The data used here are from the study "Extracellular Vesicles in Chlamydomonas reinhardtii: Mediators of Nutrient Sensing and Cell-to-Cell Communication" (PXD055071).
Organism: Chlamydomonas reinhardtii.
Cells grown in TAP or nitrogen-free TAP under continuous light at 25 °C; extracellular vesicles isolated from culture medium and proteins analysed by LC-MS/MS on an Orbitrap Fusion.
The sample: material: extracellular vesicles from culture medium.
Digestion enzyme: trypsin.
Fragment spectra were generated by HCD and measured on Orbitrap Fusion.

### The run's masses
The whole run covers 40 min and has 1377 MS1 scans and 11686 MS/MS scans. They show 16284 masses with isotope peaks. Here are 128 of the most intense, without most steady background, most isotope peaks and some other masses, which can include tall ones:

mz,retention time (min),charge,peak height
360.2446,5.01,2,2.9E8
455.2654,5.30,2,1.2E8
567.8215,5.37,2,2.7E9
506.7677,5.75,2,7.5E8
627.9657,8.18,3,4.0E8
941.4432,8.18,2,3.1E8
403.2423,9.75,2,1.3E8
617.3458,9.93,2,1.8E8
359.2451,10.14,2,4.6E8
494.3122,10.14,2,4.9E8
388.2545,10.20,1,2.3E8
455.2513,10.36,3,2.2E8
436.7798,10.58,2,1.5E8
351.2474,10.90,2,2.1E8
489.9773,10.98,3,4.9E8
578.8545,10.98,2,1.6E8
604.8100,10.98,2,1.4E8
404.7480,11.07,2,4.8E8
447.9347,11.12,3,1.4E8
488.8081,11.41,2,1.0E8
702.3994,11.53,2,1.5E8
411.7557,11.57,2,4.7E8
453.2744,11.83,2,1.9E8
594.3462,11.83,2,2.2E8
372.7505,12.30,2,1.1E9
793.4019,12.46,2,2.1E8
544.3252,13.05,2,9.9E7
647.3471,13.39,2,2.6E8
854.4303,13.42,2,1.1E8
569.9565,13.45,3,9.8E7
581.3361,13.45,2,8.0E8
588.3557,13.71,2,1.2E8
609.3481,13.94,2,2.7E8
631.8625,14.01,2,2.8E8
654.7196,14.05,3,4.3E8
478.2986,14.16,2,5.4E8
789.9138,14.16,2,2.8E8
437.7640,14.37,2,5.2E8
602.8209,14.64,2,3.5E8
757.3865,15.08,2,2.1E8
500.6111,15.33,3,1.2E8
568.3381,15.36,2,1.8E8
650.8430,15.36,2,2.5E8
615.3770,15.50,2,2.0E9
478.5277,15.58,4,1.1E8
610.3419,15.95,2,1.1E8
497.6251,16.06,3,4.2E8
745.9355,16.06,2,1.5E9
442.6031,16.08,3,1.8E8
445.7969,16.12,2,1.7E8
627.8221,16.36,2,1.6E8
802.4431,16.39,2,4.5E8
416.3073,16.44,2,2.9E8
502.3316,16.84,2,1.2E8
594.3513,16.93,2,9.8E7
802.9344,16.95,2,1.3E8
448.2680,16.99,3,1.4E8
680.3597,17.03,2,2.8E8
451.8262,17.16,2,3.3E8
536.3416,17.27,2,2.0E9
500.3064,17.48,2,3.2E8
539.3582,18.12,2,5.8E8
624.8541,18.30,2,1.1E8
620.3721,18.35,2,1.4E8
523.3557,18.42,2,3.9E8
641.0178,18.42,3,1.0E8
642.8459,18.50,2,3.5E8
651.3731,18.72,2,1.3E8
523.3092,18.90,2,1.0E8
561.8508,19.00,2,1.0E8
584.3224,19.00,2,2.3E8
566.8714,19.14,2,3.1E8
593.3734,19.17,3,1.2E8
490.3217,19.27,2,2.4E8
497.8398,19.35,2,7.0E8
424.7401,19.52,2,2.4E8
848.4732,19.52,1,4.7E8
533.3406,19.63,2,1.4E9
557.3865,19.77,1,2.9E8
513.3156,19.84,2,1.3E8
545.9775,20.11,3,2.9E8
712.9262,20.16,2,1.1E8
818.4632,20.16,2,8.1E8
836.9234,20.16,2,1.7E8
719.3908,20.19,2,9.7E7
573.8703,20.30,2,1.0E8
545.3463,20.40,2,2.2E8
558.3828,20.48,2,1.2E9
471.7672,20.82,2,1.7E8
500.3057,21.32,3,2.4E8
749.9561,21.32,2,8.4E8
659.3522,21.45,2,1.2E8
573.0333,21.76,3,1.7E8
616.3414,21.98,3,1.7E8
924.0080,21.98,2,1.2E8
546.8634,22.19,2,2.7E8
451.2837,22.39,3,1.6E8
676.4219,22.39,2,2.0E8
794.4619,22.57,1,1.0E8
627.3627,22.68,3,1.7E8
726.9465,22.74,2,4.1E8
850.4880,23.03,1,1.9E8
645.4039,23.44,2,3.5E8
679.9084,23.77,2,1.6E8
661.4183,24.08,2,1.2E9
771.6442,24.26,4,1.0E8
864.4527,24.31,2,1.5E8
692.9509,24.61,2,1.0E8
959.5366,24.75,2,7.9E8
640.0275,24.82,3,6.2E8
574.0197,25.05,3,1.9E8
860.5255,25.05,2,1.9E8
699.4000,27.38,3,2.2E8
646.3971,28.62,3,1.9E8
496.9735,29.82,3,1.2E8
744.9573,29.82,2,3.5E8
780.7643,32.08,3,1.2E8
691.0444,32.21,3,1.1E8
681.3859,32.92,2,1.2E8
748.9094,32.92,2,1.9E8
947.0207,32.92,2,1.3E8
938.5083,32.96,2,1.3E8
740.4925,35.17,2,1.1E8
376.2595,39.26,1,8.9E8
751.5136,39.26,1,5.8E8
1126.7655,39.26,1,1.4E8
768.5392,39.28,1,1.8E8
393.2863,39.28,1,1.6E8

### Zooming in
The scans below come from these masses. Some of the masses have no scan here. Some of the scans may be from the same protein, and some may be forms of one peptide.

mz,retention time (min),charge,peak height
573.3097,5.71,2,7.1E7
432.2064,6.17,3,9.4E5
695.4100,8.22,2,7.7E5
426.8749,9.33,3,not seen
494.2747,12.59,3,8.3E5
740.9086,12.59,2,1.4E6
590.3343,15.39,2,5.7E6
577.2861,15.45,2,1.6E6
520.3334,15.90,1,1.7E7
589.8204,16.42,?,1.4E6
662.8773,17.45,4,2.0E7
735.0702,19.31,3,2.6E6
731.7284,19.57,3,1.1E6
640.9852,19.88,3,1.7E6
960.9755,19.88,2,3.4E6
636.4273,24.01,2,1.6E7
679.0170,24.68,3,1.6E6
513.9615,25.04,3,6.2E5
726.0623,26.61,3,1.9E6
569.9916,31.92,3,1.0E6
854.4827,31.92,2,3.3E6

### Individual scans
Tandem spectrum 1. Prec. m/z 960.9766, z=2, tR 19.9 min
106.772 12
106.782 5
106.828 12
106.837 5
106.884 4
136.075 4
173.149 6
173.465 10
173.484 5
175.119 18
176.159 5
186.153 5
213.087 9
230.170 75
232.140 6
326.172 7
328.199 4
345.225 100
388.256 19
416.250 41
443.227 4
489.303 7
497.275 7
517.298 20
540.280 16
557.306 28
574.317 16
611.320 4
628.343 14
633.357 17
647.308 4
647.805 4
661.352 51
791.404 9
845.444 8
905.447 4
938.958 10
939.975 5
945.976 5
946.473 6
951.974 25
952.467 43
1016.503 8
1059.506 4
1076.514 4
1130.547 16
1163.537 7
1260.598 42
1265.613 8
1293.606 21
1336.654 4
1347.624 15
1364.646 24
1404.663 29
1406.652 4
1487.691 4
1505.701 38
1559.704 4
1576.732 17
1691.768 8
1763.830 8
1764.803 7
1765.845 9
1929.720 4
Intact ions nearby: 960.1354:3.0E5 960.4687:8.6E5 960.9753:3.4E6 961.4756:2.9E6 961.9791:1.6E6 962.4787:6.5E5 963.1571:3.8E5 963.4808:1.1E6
Best candidate: (+229.16)-WTGSPSNGNYAPDLGR
Confidence in the match: very strong
Also possible: none found
Protein: Uncharacterized protein (CHLRE_02g077850v5, A0A2K3E0A7)
Assigned peaks:
  136.075 imm. Y
  175.119 y1+
  213.087 internal-PD
  230.170 intact tag
  232.140 y2+
  326.172 internal-PDL
  328.199 y3-NH3+
  345.225 y3+
  388.256 a1+
  416.250 b1+
  443.227 y4-NH3+
  489.303 a2+
  517.298 b2+
  540.280 y5-NH3+
  557.306 y5+
  574.317 b3+
  611.320 y6-NH3+
  628.343 y6+
  633.357 a4+
  661.352 b4+
  791.404 y7+
  845.444 b6+
  905.447 y8+
  951.974 prec-H2O++
  952.467 prec-NH3++
  1016.503 b8+
  1076.514 y10+
  1130.547 b9+
  1163.537 y11+
  1260.598 y12+
  1265.613 a10+
  1293.606 b10+
  1336.654 a11+
  1347.624 y13+
  1364.646 b11+
  1404.663 y14+
  1487.691 y15-H2O+
  1505.701 y15+
  1559.704 b13-NH3+
  1576.732 b13+

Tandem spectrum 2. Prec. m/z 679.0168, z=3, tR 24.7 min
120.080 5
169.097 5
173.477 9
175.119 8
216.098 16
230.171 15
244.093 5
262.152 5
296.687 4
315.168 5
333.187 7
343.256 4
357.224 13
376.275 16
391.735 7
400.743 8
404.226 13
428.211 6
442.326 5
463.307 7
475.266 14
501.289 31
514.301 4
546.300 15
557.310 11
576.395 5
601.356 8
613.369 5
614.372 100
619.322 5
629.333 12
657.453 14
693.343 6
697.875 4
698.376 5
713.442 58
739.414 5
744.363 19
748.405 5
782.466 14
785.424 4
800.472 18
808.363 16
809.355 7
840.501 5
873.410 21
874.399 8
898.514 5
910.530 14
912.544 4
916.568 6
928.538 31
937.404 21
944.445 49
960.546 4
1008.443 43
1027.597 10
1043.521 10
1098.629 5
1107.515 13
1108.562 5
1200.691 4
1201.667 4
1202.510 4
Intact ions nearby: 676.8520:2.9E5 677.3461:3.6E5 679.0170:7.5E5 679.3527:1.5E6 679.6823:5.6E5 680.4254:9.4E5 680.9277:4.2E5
Best candidate: (+229.16)-EAALVSQVAEDM(+15.99)AAAASR
Confidence in the match: very strong
Also possible: none found
Protein: Acyl-coenzyme A oxidase (CHLRE_16g687350v5, A0A2K3CUM5)
Assigned peaks:
  175.119 y1+
  216.098 internal-SQ
  230.171 intact tag
  262.152 y2+
  315.168 internal-VSQ
  333.187 y3+
  404.226 y4+
  428.211 internal-QVAE
  475.266 y5+
  501.289 b3+
  546.300 y6+
  614.372 b4+
  629.333 y7-CH4SO+
  693.343 y7+
  713.442 b5+
  744.363 y8-CH4SO+
  782.466 b6-H2O+
  800.472 b6+
  808.363 y8+
  873.410 y9-CH4SO+
  910.530 b7-H2O+
  928.538 b7+
  937.404 y9+
  944.445 y10-CH4SO+
  1008.443 y10+
  1027.597 b8+
  1098.629 b9+
  1107.515 y11+

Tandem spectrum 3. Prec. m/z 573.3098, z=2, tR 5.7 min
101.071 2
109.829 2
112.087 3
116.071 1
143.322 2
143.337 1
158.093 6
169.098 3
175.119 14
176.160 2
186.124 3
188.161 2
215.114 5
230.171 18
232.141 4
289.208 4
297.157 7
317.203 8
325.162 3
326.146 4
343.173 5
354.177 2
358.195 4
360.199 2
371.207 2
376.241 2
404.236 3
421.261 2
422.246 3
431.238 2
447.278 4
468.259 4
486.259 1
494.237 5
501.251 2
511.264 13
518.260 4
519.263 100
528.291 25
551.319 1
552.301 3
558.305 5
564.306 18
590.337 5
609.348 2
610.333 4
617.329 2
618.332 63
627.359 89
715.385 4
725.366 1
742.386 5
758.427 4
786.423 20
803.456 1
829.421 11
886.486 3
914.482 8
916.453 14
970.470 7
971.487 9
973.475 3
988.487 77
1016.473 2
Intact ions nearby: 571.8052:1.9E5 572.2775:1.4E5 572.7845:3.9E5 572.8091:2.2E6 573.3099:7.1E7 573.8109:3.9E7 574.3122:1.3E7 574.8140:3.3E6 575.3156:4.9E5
Best candidate: (+229.16)-SSDVPAQGR
Confidence in the match: very strong
Also possible: none found
Protein: Pherophorin domain-containing protein (CHLRE_17g696700v5, A0A2K3CNM5)
Assigned peaks:
  101.071 imm. Q
  112.087 imm. R-NH3
  158.093 y1-NH3+
  169.098 internal-PA
  175.119 y1+
  215.114 y2-NH3+
  230.171 intact tag
  232.141 y2+
  289.208 a1+
  297.157 internal-PAQ
  317.203 b1+
  343.173 y3-NH3+
  354.177 internal-PAQG
  360.199 y3+
  376.241 a2+
  404.236 b2+
  431.238 y4+
  501.251 b3-H2O+
  511.264 y5-NH3+
  519.263 b3+
  528.291 y5+
  564.306 prec-H2O++
  590.337 a4+
  610.333 y6-NH3+
  618.332 b4+
  627.359 y6+
  715.385 b5+
  725.366 y7-NH3+
  742.386 y7+
  758.427 a6+
  786.423 b6+
  829.421 y8+
  886.486 a7+
  914.482 b7+

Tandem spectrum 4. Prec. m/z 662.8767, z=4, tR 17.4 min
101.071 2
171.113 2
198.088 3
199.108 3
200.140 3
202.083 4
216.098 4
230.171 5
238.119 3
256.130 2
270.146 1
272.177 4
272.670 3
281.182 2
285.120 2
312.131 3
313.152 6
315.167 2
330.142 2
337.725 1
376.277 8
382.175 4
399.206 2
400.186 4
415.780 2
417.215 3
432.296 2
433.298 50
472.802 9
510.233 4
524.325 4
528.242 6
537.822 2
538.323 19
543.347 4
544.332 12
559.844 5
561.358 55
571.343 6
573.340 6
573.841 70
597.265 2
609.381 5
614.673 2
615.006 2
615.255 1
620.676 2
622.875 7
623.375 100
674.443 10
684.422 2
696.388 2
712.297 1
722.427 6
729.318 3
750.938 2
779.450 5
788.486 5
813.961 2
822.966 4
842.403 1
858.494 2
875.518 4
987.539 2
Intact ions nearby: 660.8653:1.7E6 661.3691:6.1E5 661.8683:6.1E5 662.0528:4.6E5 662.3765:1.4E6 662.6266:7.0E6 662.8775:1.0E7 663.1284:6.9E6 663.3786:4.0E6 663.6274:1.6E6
Best candidate: (+229.16)-K(+229.16)SGVNMAVPTGGSQSNIQGK(+229.16) picked at isotope +1
Confidence in the match: very strong
Also possible: none found
Protein: Uncharacterized protein (CHLRE_02g077850v5, A0A2K3E0A7)
Assigned peaks:
  101.071 imm. Q
  171.113 internal-AV
  198.088 internal-SQ-H2O
  199.108 internal-PT
  202.083 internal-SN
  216.098 internal-SQ
  230.171 intact tag
  238.119 internal-PTG-H2O
  256.130 internal-PTG
  272.670 y3-NH3++
  281.182 y3++
  312.131 internal-QSN-H2O
  313.152 internal-PTGG
  315.167 internal-SNI
  330.142 internal-QSN
  337.725 y4++
  376.277 y1+
  399.206 internal-MAVP
  400.186 internal-PTGGS
  415.780 b4++
  433.298 y2+
  472.802 b5++
  528.242 internal-PTGGSQ
  538.323 b6++
  543.347 y3-H2O+
  544.332 y3-NH3+
  561.358 y3+
  573.841 b7++
  623.375 b8++
  674.443 y4+
  722.427 b10++
  750.938 b11++
  779.450 b12++
  788.486 y5+
  813.961 b13-H2O++
  822.966 b13++
  858.494 y6-NH3+
  875.518 y6+
  987.539 b16++

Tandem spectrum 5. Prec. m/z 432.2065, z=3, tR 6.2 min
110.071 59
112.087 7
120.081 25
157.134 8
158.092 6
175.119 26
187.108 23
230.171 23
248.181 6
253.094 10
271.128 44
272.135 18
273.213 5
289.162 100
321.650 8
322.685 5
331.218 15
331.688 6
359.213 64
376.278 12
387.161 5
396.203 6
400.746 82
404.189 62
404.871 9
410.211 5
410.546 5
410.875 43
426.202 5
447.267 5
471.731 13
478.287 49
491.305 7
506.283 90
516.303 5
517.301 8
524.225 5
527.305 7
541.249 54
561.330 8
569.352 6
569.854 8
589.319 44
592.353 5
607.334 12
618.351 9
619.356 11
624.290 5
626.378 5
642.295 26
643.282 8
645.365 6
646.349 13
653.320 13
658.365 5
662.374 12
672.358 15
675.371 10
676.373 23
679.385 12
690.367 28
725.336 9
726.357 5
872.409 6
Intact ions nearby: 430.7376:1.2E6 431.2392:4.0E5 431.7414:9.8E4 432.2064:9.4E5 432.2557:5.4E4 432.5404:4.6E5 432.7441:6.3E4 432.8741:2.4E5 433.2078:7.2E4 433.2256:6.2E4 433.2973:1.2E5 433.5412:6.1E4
Best candidate: (+229.16)-EFM(+15.99)THDNR
Confidence in the match: very strong
Also possible: none found
Protein: Acyl-coenzyme A oxidase (CHLRE_16g687350v5, A0A2K3CUM5)
Assigned peaks:
  110.071 imm. H
  112.087 imm. R-NH3
  120.081 imm. F
  158.092 y1-NH3+
  175.119 y1+
  230.171 intact tag
  253.094 internal-HD
  271.128 y4++
  272.135 y2-NH3+
  289.162 y2+
  321.650 y5++
  331.218 a1+
  359.213 b1+
  387.161 y3-NH3+
  404.189 y3+
  410.875 prec-CH4SO+++
  426.202 prec-H2O+++
  478.287 a2+
  506.283 b2+
  524.225 y4-NH3+
  541.249 y4+
  589.319 b3-CH4SO+
  624.290 y5-H2O+
  642.295 y5+
  653.320 b3+
  690.367 b4-CH4SO+
  725.336 y6-CH4SO+

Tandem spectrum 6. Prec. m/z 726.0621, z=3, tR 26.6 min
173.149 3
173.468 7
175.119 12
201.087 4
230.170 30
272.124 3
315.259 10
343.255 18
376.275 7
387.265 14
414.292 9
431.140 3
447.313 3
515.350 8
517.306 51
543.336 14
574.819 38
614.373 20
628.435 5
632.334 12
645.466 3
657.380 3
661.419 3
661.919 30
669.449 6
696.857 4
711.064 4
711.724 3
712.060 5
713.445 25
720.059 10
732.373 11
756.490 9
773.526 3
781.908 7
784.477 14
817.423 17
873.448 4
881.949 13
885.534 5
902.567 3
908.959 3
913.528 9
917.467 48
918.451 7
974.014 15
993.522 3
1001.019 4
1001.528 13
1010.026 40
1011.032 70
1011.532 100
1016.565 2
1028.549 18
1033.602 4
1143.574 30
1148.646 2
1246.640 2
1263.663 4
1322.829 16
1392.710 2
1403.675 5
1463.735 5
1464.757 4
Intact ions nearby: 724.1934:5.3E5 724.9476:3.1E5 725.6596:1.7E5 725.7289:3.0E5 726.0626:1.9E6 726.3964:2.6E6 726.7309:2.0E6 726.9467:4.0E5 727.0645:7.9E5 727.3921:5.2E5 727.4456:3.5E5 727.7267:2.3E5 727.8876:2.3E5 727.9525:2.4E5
Best candidate: (+229.16)-IAEAVAEDDMEQLK(+229.16)R
Confidence in the match: very strong
Also possible: none found
Protein: Ion transport domain-containing protein (CHLRE_09g390578v5, A0A2K3DE40)
Assigned peaks:
  175.119 y1+
  201.087 internal-AE
  230.170 intact tag
  272.124 internal-AEA
  315.259 a1+
  343.255 b1+
  387.265 y4++
  414.292 b2+
  431.140 internal-AEDD
  515.350 y2-NH3+
  517.306 y6++
  543.336 b3+
  574.819 y7++
  614.373 b4+
  628.435 y3-NH3+
  632.334 y8++
  645.466 y3+
  696.857 y9++
  713.445 b5+
  720.059 prec-H2O+++
  732.373 y10++
  756.490 y4-NH3+
  773.526 y4+
  781.908 y11++
  784.477 b6+
  817.423 y12++
  873.448 y13-NH3++
  881.949 y13++
  885.534 y5-NH3+
  902.567 y5+
  908.959 y14-NH3++
  913.528 b7+
  917.467 y14++
  1001.528 b14++
  1016.565 y6-NH3+
  1028.549 b8+
  1033.602 y6+
  1143.574 b9+
  1148.646 y7+
  1246.640 y8-NH3+
  1263.663 y8+
  1392.710 y9+
  1403.675 b11+
  1463.735 y10+

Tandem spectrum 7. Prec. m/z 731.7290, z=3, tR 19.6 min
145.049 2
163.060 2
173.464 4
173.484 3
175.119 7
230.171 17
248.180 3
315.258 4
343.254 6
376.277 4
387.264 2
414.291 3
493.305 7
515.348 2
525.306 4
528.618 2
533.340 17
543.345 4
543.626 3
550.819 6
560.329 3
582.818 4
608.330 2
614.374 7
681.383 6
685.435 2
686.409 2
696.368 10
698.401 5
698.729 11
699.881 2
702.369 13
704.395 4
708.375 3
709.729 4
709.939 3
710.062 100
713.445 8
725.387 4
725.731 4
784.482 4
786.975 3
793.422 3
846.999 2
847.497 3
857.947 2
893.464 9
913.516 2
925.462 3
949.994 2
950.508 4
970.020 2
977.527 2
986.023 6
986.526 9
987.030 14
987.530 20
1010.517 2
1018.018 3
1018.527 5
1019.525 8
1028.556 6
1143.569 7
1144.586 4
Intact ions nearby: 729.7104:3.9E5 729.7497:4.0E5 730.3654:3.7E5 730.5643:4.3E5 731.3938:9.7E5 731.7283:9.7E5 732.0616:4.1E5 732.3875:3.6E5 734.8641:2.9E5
Best candidate: (+229.16)-IAEAVAEDDM(+15.99)EQLK(+229.16)R picked at isotope +1
Confidence in the match: very strong
Also possible: none found
Protein: Ion transport domain-containing protein (CHLRE_09g390578v5, A0A2K3DE40)
Assigned peaks:
  175.119 y1+
  230.171 intact tag
  315.258 a1+
  343.254 b1+
  387.264 y4++
  414.291 b2+
  493.305 y6-CH4SO++
  515.348 a3+
  525.306 y6++
  543.345 b3+
  550.819 y7-CH4SO++
  582.818 y7++
  614.374 b4+
  710.062 prec-CH4SO+++
  713.445 b5+
  725.387 prec-H2O+++
  725.731 prec-NH3+++
  784.482 b6+
  893.464 y14-CH4SO++
  913.516 b7+
  925.462 y14++
  1010.517 b8-H2O+
  1028.556 b8+
  1143.569 b9+

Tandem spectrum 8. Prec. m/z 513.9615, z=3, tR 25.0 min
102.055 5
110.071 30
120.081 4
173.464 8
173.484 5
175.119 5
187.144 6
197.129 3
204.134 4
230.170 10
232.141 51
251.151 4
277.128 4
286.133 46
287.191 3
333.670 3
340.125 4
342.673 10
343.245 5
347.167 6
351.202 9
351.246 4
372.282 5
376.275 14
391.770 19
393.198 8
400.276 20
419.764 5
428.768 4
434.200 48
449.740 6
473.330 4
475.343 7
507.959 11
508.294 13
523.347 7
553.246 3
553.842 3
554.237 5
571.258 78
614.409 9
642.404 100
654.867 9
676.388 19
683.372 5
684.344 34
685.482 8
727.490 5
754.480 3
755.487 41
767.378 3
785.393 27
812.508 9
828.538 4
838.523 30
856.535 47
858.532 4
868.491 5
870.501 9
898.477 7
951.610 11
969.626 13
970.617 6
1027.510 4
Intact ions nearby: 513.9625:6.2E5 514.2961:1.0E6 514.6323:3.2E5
Best candidate: (+229.16)-GILELTLHSDGR
Confidence in the match: very strong
Also possible: none found
Protein: Ion transport domain-containing protein (CHLRE_09g390578v5, A0A2K3DE40)
Assigned peaks:
  102.055 imm. E
  110.071 imm. H
  175.119 y1+
  230.170 intact tag
  232.141 y2+
  251.151 internal-LH
  277.128 y5-H2O++
  286.133 y5++
  287.191 b1+
  333.670 y6-H2O++
  340.125 internal-HSD
  342.673 y6++
  347.167 y3+
  372.282 a2+
  393.198 y7++
  400.276 b2+
  434.200 y4+
  449.740 y8++
  507.959 prec-H2O+++
  508.294 prec-H2O+++ M+1
  553.246 y5-H2O+
  553.842 b8++
  554.237 y5-NH3+
  571.258 y5+
  614.409 a4+
  642.404 b4+
  654.867 b10++
  684.344 y6+
  727.490 a5+
  755.487 b5+
  767.378 y7-H2O+
  785.393 y7+
  828.538 a6+
  838.523 b6-H2O+
  856.535 b6+
  898.477 y8+
  951.610 b7-H2O+
  969.626 b7+
  1027.510 y9+

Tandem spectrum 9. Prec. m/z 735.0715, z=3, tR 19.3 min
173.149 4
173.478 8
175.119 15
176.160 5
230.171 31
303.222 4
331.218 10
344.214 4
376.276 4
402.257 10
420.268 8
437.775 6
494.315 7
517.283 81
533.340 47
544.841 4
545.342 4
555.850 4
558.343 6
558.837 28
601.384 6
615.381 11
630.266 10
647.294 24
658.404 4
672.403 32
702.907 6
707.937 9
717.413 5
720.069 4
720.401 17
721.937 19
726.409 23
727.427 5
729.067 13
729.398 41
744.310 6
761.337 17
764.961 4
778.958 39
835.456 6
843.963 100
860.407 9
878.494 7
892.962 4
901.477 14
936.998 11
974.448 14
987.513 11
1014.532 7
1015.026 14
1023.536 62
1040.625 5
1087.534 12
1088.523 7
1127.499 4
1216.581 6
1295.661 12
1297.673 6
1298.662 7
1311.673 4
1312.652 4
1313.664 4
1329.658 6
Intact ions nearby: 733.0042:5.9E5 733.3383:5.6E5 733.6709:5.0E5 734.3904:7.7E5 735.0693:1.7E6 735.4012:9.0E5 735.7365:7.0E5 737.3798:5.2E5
Best candidate: (+229.16)-TAN(+0.98)K(+229.16)LEINVNPTC(+57.02)NR
Confidence in the match: very strong
Also possible: none found
Protein: Pherophorin domain-containing protein (CHLRE_17g696700v5, A0A2K3CNM5)
Assigned peaks:
  175.119 y1+
  230.171 intact tag
  303.222 a1+
  331.218 b1+
  402.257 b2+
  437.775 b4++
  494.315 b5++
  517.283 b3+
  558.837 b6++
  615.381 b7++
  630.266 y5-NH3+
  647.294 y5+
  672.403 b8++
  721.937 b9++
  729.067 prec-H2O+++
  729.398 prec-NH3+++
  744.310 y6-NH3+
  761.337 y6+
  778.958 b10++
  835.456 y12-NH3++
  843.963 y12++
  860.407 y7+
  892.962 y13-NH3++
  901.477 y13++
  936.998 y14++
  974.448 y8+
  1087.534 y9+
  1216.581 y10+
  1329.658 y11+

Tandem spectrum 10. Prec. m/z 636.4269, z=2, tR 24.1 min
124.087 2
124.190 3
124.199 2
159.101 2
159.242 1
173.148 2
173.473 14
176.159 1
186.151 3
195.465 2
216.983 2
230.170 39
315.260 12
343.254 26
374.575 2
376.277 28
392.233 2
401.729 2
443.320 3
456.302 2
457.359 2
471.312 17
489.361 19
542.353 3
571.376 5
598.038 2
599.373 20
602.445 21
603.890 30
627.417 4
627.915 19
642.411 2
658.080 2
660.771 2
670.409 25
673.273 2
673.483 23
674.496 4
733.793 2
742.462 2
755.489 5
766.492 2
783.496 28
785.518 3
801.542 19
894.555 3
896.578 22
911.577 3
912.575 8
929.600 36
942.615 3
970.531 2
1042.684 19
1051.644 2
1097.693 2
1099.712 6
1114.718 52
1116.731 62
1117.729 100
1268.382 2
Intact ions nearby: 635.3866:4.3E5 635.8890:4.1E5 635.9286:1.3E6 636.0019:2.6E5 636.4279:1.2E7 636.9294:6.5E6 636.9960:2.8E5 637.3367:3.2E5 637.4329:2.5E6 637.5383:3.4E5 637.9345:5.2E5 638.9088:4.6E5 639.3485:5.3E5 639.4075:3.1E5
Best candidate: (+229.16)-LQQALLK(+229.16)
Confidence in the match: very strong
Also possible: none found
Protein: Ion transport domain-containing protein (CHLRE_09g390578v5, A0A2K3DE40)
Assigned peaks:
  230.170 intact tag
  315.260 a1+
  343.254 b1+
  376.277 y1+
  443.320 a2+
  471.312 b2+
  489.361 y2+
  571.376 a3+
  599.373 b3+
  602.445 y3+
  627.417 prec-H2O++
  627.915 prec-NH3++
  642.411 a4+
  670.409 b4+
  673.483 y4+
  783.496 b5+
  801.542 y5+
  896.578 b6+
  912.575 y6-NH3+
  929.600 y6+

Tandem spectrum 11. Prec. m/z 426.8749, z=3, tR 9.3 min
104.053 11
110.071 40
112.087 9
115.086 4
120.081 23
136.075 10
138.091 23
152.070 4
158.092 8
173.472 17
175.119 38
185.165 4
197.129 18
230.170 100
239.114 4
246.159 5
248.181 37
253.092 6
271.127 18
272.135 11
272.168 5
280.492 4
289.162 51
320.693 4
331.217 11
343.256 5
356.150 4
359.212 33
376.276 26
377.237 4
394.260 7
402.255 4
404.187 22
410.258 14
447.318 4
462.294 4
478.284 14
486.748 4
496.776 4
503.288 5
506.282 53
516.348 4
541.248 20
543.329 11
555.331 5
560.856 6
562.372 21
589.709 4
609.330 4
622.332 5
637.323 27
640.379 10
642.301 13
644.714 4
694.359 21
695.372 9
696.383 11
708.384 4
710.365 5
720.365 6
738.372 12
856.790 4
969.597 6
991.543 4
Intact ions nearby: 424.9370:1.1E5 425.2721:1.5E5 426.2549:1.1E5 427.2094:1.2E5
Compared with scan 5, the neutral mass is about 15.99 Da lighter. Shared peaks include scan 5's b1+, b2+, y1+, y2+, y3+, y4+, y4++ and y5+. Shifted by that mass: that scan's b3+ to 637.323.
Best candidate: (+229.16)-EFMTHDNR
Confidence in the match: very strong
Also possible: none found
Protein: Acyl-coenzyme A oxidase (CHLRE_16g687350v5, A0A2K3CUM5)
Assigned peaks:
  104.053 imm. M
  110.071 imm. H
  112.087 imm. R-NH3
  120.081 imm. F
  158.092 y1-NH3+
  175.119 y1+
  230.170 intact tag
  239.114 internal-TH
  253.092 internal-HD
  271.127 y4++
  272.135 y2-NH3+
  289.162 y2+
  331.217 a1+
  359.212 b1+
  404.187 y3+
  478.284 a2+
  506.282 b2+
  541.248 y4+
  609.330 a3+
  637.323 b3+
  642.301 y5+
  720.365 b4-H2O+
  738.372 b4+

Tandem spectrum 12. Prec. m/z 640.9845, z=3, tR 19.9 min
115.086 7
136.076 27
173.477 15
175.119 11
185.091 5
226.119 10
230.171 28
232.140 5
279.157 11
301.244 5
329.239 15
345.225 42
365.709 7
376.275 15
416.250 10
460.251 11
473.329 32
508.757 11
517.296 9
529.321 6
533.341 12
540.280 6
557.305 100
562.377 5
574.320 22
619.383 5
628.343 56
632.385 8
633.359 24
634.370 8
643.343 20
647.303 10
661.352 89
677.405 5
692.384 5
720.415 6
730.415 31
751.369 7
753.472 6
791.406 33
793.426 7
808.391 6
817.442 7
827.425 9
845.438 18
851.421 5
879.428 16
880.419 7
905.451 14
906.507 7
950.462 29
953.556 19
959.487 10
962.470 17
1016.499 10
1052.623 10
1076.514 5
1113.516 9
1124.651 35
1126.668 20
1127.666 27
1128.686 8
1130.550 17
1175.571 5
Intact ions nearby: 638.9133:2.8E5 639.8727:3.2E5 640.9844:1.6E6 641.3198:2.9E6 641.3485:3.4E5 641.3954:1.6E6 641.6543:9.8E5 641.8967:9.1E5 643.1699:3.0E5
Same neutral mass as scan 1, at another charge and at about the same time. Shared peaks include scan 1's y1+, y2+, y3+, y5+, y6+, y7+, y8+ and y10+.
Best candidate: (+229.16)-WTGSPSNGNYAPDLGR
Confidence in the match: very strong
Also possible: none found
Protein: Uncharacterized protein (CHLRE_02g077850v5, A0A2K3E0A7)
Assigned peaks:
  136.076 imm. Y
  175.119 y1+
  185.091 internal-SP
  230.171 intact tag
  232.140 y2+
  279.157 y5++
  345.225 y3+
  416.250 b1+
  460.251 y4+
  517.296 b2+
  540.280 y5-NH3+
  557.305 y5+
  574.320 b3+
  628.343 y6+
  633.359 a4+
  643.343 b4-H2O+
  661.352 b4+
  791.406 y7+
  817.442 a6+
  827.425 b6-H2O+
  845.438 b6+
  905.451 y8+
  959.487 b7+
  962.470 y9+
  1016.499 b8+
  1076.514 y10+
  1113.516 b9-NH3+
  1130.550 b9+
Apparently also in the isolation window: (+229.16)-VAEYTLK(+229.16), charge 2, m/z 641.40; its peaks: y1+ 376.275, b3+ 529.321, b4+ 692.384, y4+ 753.472, b5+ 793.426, y6+ 953.556

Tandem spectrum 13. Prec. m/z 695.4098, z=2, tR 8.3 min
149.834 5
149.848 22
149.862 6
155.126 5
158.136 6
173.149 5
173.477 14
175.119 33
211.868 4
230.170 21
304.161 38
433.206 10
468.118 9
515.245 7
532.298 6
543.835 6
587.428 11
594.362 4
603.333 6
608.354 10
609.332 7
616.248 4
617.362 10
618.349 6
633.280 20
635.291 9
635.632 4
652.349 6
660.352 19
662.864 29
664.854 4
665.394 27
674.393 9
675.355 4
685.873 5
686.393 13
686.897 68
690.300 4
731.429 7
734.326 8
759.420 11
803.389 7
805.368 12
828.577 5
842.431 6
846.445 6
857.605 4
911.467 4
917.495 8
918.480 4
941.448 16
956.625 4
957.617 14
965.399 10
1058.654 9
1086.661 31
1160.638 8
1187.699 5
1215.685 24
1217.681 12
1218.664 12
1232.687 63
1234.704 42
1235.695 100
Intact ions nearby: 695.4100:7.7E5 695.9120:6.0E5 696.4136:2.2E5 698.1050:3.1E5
Best candidate: not identified

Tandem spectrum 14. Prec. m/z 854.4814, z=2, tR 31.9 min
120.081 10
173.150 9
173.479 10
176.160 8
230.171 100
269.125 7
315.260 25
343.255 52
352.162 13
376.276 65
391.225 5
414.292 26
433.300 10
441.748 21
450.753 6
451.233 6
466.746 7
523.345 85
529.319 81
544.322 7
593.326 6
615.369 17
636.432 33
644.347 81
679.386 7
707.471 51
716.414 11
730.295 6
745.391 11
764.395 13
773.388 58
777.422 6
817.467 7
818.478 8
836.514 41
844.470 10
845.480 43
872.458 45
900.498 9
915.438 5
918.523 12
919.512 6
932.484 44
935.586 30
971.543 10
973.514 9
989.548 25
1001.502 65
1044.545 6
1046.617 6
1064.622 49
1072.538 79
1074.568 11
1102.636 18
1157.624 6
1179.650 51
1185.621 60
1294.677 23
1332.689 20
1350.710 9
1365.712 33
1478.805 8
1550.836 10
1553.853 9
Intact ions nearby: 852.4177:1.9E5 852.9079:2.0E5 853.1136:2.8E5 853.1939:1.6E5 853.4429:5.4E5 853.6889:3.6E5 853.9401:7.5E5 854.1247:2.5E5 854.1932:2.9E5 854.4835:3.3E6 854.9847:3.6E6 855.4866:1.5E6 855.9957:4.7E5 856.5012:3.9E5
Best candidate: (+229.16)-LADDEVEAIFK(+229.16)
Confidence in the match: very strong
Also possible: none found
Protein: Caltractin (CHLRE_03g210177v5, A8JBV7)
Assigned peaks:
  120.081 imm. F
  230.171 intact tag
  315.260 a1+
  343.255 b1+
  376.276 y1+
  414.292 b2+
  523.345 y2+
  529.319 b3+
  636.432 y3+
  644.347 b4+
  707.471 y4+
  745.391 a5+
  773.388 b5+
  836.514 y5+
  845.480 prec-H2O++
  872.458 b6+
  935.586 y6+
  1001.502 b7+
  1044.545 a8+
  1046.617 y7-H2O+
  1064.622 y7+
  1072.538 b8+
  1157.624 a9+
  1179.650 y8+
  1185.621 b9+
  1294.677 y9+
  1332.689 b10+
  1365.712 y10+

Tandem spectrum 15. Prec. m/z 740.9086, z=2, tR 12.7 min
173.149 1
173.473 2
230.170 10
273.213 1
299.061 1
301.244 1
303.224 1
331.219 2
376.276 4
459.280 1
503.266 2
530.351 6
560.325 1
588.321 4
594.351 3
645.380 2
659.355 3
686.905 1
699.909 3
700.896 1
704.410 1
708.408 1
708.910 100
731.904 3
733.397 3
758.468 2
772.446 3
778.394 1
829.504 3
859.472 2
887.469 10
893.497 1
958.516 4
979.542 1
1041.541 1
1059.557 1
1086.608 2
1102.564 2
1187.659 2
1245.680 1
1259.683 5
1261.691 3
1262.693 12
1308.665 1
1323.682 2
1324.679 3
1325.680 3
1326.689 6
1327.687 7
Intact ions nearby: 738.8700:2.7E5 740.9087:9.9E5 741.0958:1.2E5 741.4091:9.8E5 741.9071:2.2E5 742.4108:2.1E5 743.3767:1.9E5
Best candidate: (+229.16)-TQEALDAM(+15.99)K(+229.16)
Confidence in the match: very strong
Also possible: none found
Protein: Glucose-1-phosphate adenylyltransferase (CHLRE_13g567950v5, A0A2K3CZF3)
Assigned peaks:
  230.170 intact tag
  303.224 a1+
  331.219 b1+
  376.276 y1+
  459.280 b2+
  503.266 y7-NH3++
  530.351 y3-CH4SO+
  560.325 a3+
  588.321 b3+
  594.351 y3+
  645.380 y4-CH4SO+
  659.355 b4+
  708.910 prec-CH4SO++
  731.904 prec-H2O++
  758.468 y5-CH4SO+
  772.446 b5+
  829.504 y6-CH4SO+
  859.472 a6+
  887.469 b6+
  893.497 y6+
  958.516 b7+
  1041.541 b8-CH4SO+
  1086.608 y8-CH4SO+

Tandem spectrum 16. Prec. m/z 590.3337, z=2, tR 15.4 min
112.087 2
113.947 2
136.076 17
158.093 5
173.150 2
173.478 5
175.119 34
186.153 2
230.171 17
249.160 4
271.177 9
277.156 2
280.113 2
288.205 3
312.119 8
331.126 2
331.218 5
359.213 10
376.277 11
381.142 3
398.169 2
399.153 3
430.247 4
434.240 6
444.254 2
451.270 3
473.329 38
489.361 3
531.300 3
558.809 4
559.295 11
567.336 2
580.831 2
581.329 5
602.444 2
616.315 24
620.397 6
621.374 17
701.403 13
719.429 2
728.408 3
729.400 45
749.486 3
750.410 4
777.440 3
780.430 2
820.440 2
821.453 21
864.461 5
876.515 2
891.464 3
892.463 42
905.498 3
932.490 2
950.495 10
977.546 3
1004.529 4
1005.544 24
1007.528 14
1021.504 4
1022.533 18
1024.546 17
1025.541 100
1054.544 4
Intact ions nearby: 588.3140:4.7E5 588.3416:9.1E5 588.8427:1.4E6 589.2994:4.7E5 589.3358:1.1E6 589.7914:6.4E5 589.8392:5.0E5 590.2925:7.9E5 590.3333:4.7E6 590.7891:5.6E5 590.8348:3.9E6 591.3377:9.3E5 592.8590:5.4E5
Best candidate: (+229.16)-EAEGIYIR
Confidence in the match: very strong
Also possible: none found
Protein: Glucose-1-phosphate adenylyltransferase (CHLRE_13g567950v5, A0A2K3CZF3)
Assigned peaks:
  112.087 imm. R-NH3
  136.076 imm. Y
  158.093 y1-NH3+
  175.119 y1+
  230.171 intact tag
  249.160 internal-IY-CO
  271.177 y2-NH3+
  277.156 internal-IY
  288.205 y2+
  331.218 a1+
  359.213 b1+
  430.247 b2+
  434.240 y3-NH3+
  451.270 y3+
  531.300 a3+
  559.295 b3+
  581.329 prec-H2O++
  616.315 b4+
  621.374 y5+
  701.403 a5+
  729.400 b5+
  750.410 y6+
  821.453 y7+
  892.463 b6+
  977.546 a7+
  1005.544 b7+

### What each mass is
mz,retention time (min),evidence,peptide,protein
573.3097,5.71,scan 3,(+229.16)-SSDVPAQGR,Pherophorin domain-containing protein (A0A2K3CNM5)
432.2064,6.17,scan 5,(+229.16)-EFM(+15.99)THDNR,Acyl-coenzyme A oxidase (A0A2K3CUM5)
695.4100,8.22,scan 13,unknown,-
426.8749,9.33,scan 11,(+229.16)-EFMTHDNR,Acyl-coenzyme A oxidase (A0A2K3CUM5)
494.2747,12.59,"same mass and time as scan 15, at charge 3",(+229.16)-TQEALDAM(+15.99)K(+229.16),Glucose-1-phosphate adenylyltransferase (A0A2K3CZF3)
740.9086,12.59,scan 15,(+229.16)-TQEALDAM(+15.99)K(+229.16),Glucose-1-phosphate adenylyltransferase (A0A2K3CZF3)
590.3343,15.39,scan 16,(+229.16)-EAEGIYIR,Glucose-1-phosphate adenylyltransferase (A0A2K3CZF3)
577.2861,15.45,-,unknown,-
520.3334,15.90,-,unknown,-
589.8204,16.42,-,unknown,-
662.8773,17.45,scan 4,(+229.16)-K(+229.16)SGVNMAVPTGGSQSNIQGK(+229.16) picked at isotope +1,Uncharacterized protein (A0A2K3E0A7)
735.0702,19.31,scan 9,(+229.16)-TAN(+0.98)K(+229.16)LEINVNPTC(+57.02)NR,Pherophorin domain-containing protein (A0A2K3CNM5)
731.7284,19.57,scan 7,(+229.16)-IAEAVAEDDM(+15.99)EQLK(+229.16)R picked at isotope +1,Ion transport domain-containing protein (A0A2K3DE40)
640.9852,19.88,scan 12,(+229.16)-WTGSPSNGNYAPDLGR,Uncharacterized protein (A0A2K3E0A7)
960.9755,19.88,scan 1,(+229.16)-WTGSPSNGNYAPDLGR,Uncharacterized protein (A0A2K3E0A7)
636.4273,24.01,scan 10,(+229.16)-LQQALLK(+229.16),Ion transport domain-containing protein (A0A2K3DE40)
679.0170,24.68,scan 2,(+229.16)-EAALVSQVAEDM(+15.99)AAAASR,Acyl-coenzyme A oxidase (A0A2K3CUM5)
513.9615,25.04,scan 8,(+229.16)-GILELTLHSDGR,Ion transport domain-containing protein (A0A2K3DE40)
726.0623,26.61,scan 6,(+229.16)-IAEAVAEDDMEQLK(+229.16)R,Ion transport domain-containing protein (A0A2K3DE40)
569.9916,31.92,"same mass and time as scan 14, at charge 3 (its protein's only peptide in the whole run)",(+229.16)-LADDEVEAIFK(+229.16),Caltractin (A8JBV7) (rests on one peptide)
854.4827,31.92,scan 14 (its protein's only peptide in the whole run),(+229.16)-LADDEVEAIFK(+229.16),Caltractin (A8JBV7) (rests on one peptide)

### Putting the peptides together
- Scans 1, 4 and 12: 2 peptides of Uncharacterized protein (CHLRE_02g077850v5, A0A2K3E0A7). These scans cover residues 672-687 and 711-730 of its 783 residues.
- Scans 2, 5 and 11: 2 peptides of Acyl-coenzyme A oxidase (CHLRE_16g687350v5, A0A2K3CUM5). These scans cover residues 38-45 and 484-501 of its 632 residues.
- Scans 3 and 9: 2 peptides of Pherophorin domain-containing protein (CHLRE_17g696700v5, A0A2K3CNM5). These scans cover residues 86-100 and 333-341 of its 391 residues.
- Scans 6, 7, 8 and 10: 3 peptides of Ion transport domain-containing protein (CHLRE_09g390578v5, A0A2K3DE40). These scans cover residues 45-56, 261-275 and 1126-1132 of its 1404 residues.
- Scans 15 and 16: 2 peptides of Glucose-1-phosphate adenylyltransferase (CHLRE_13g567950v5, A0A2K3CZF3). These scans cover residues 263-271 and 487-494 of its 512 residues.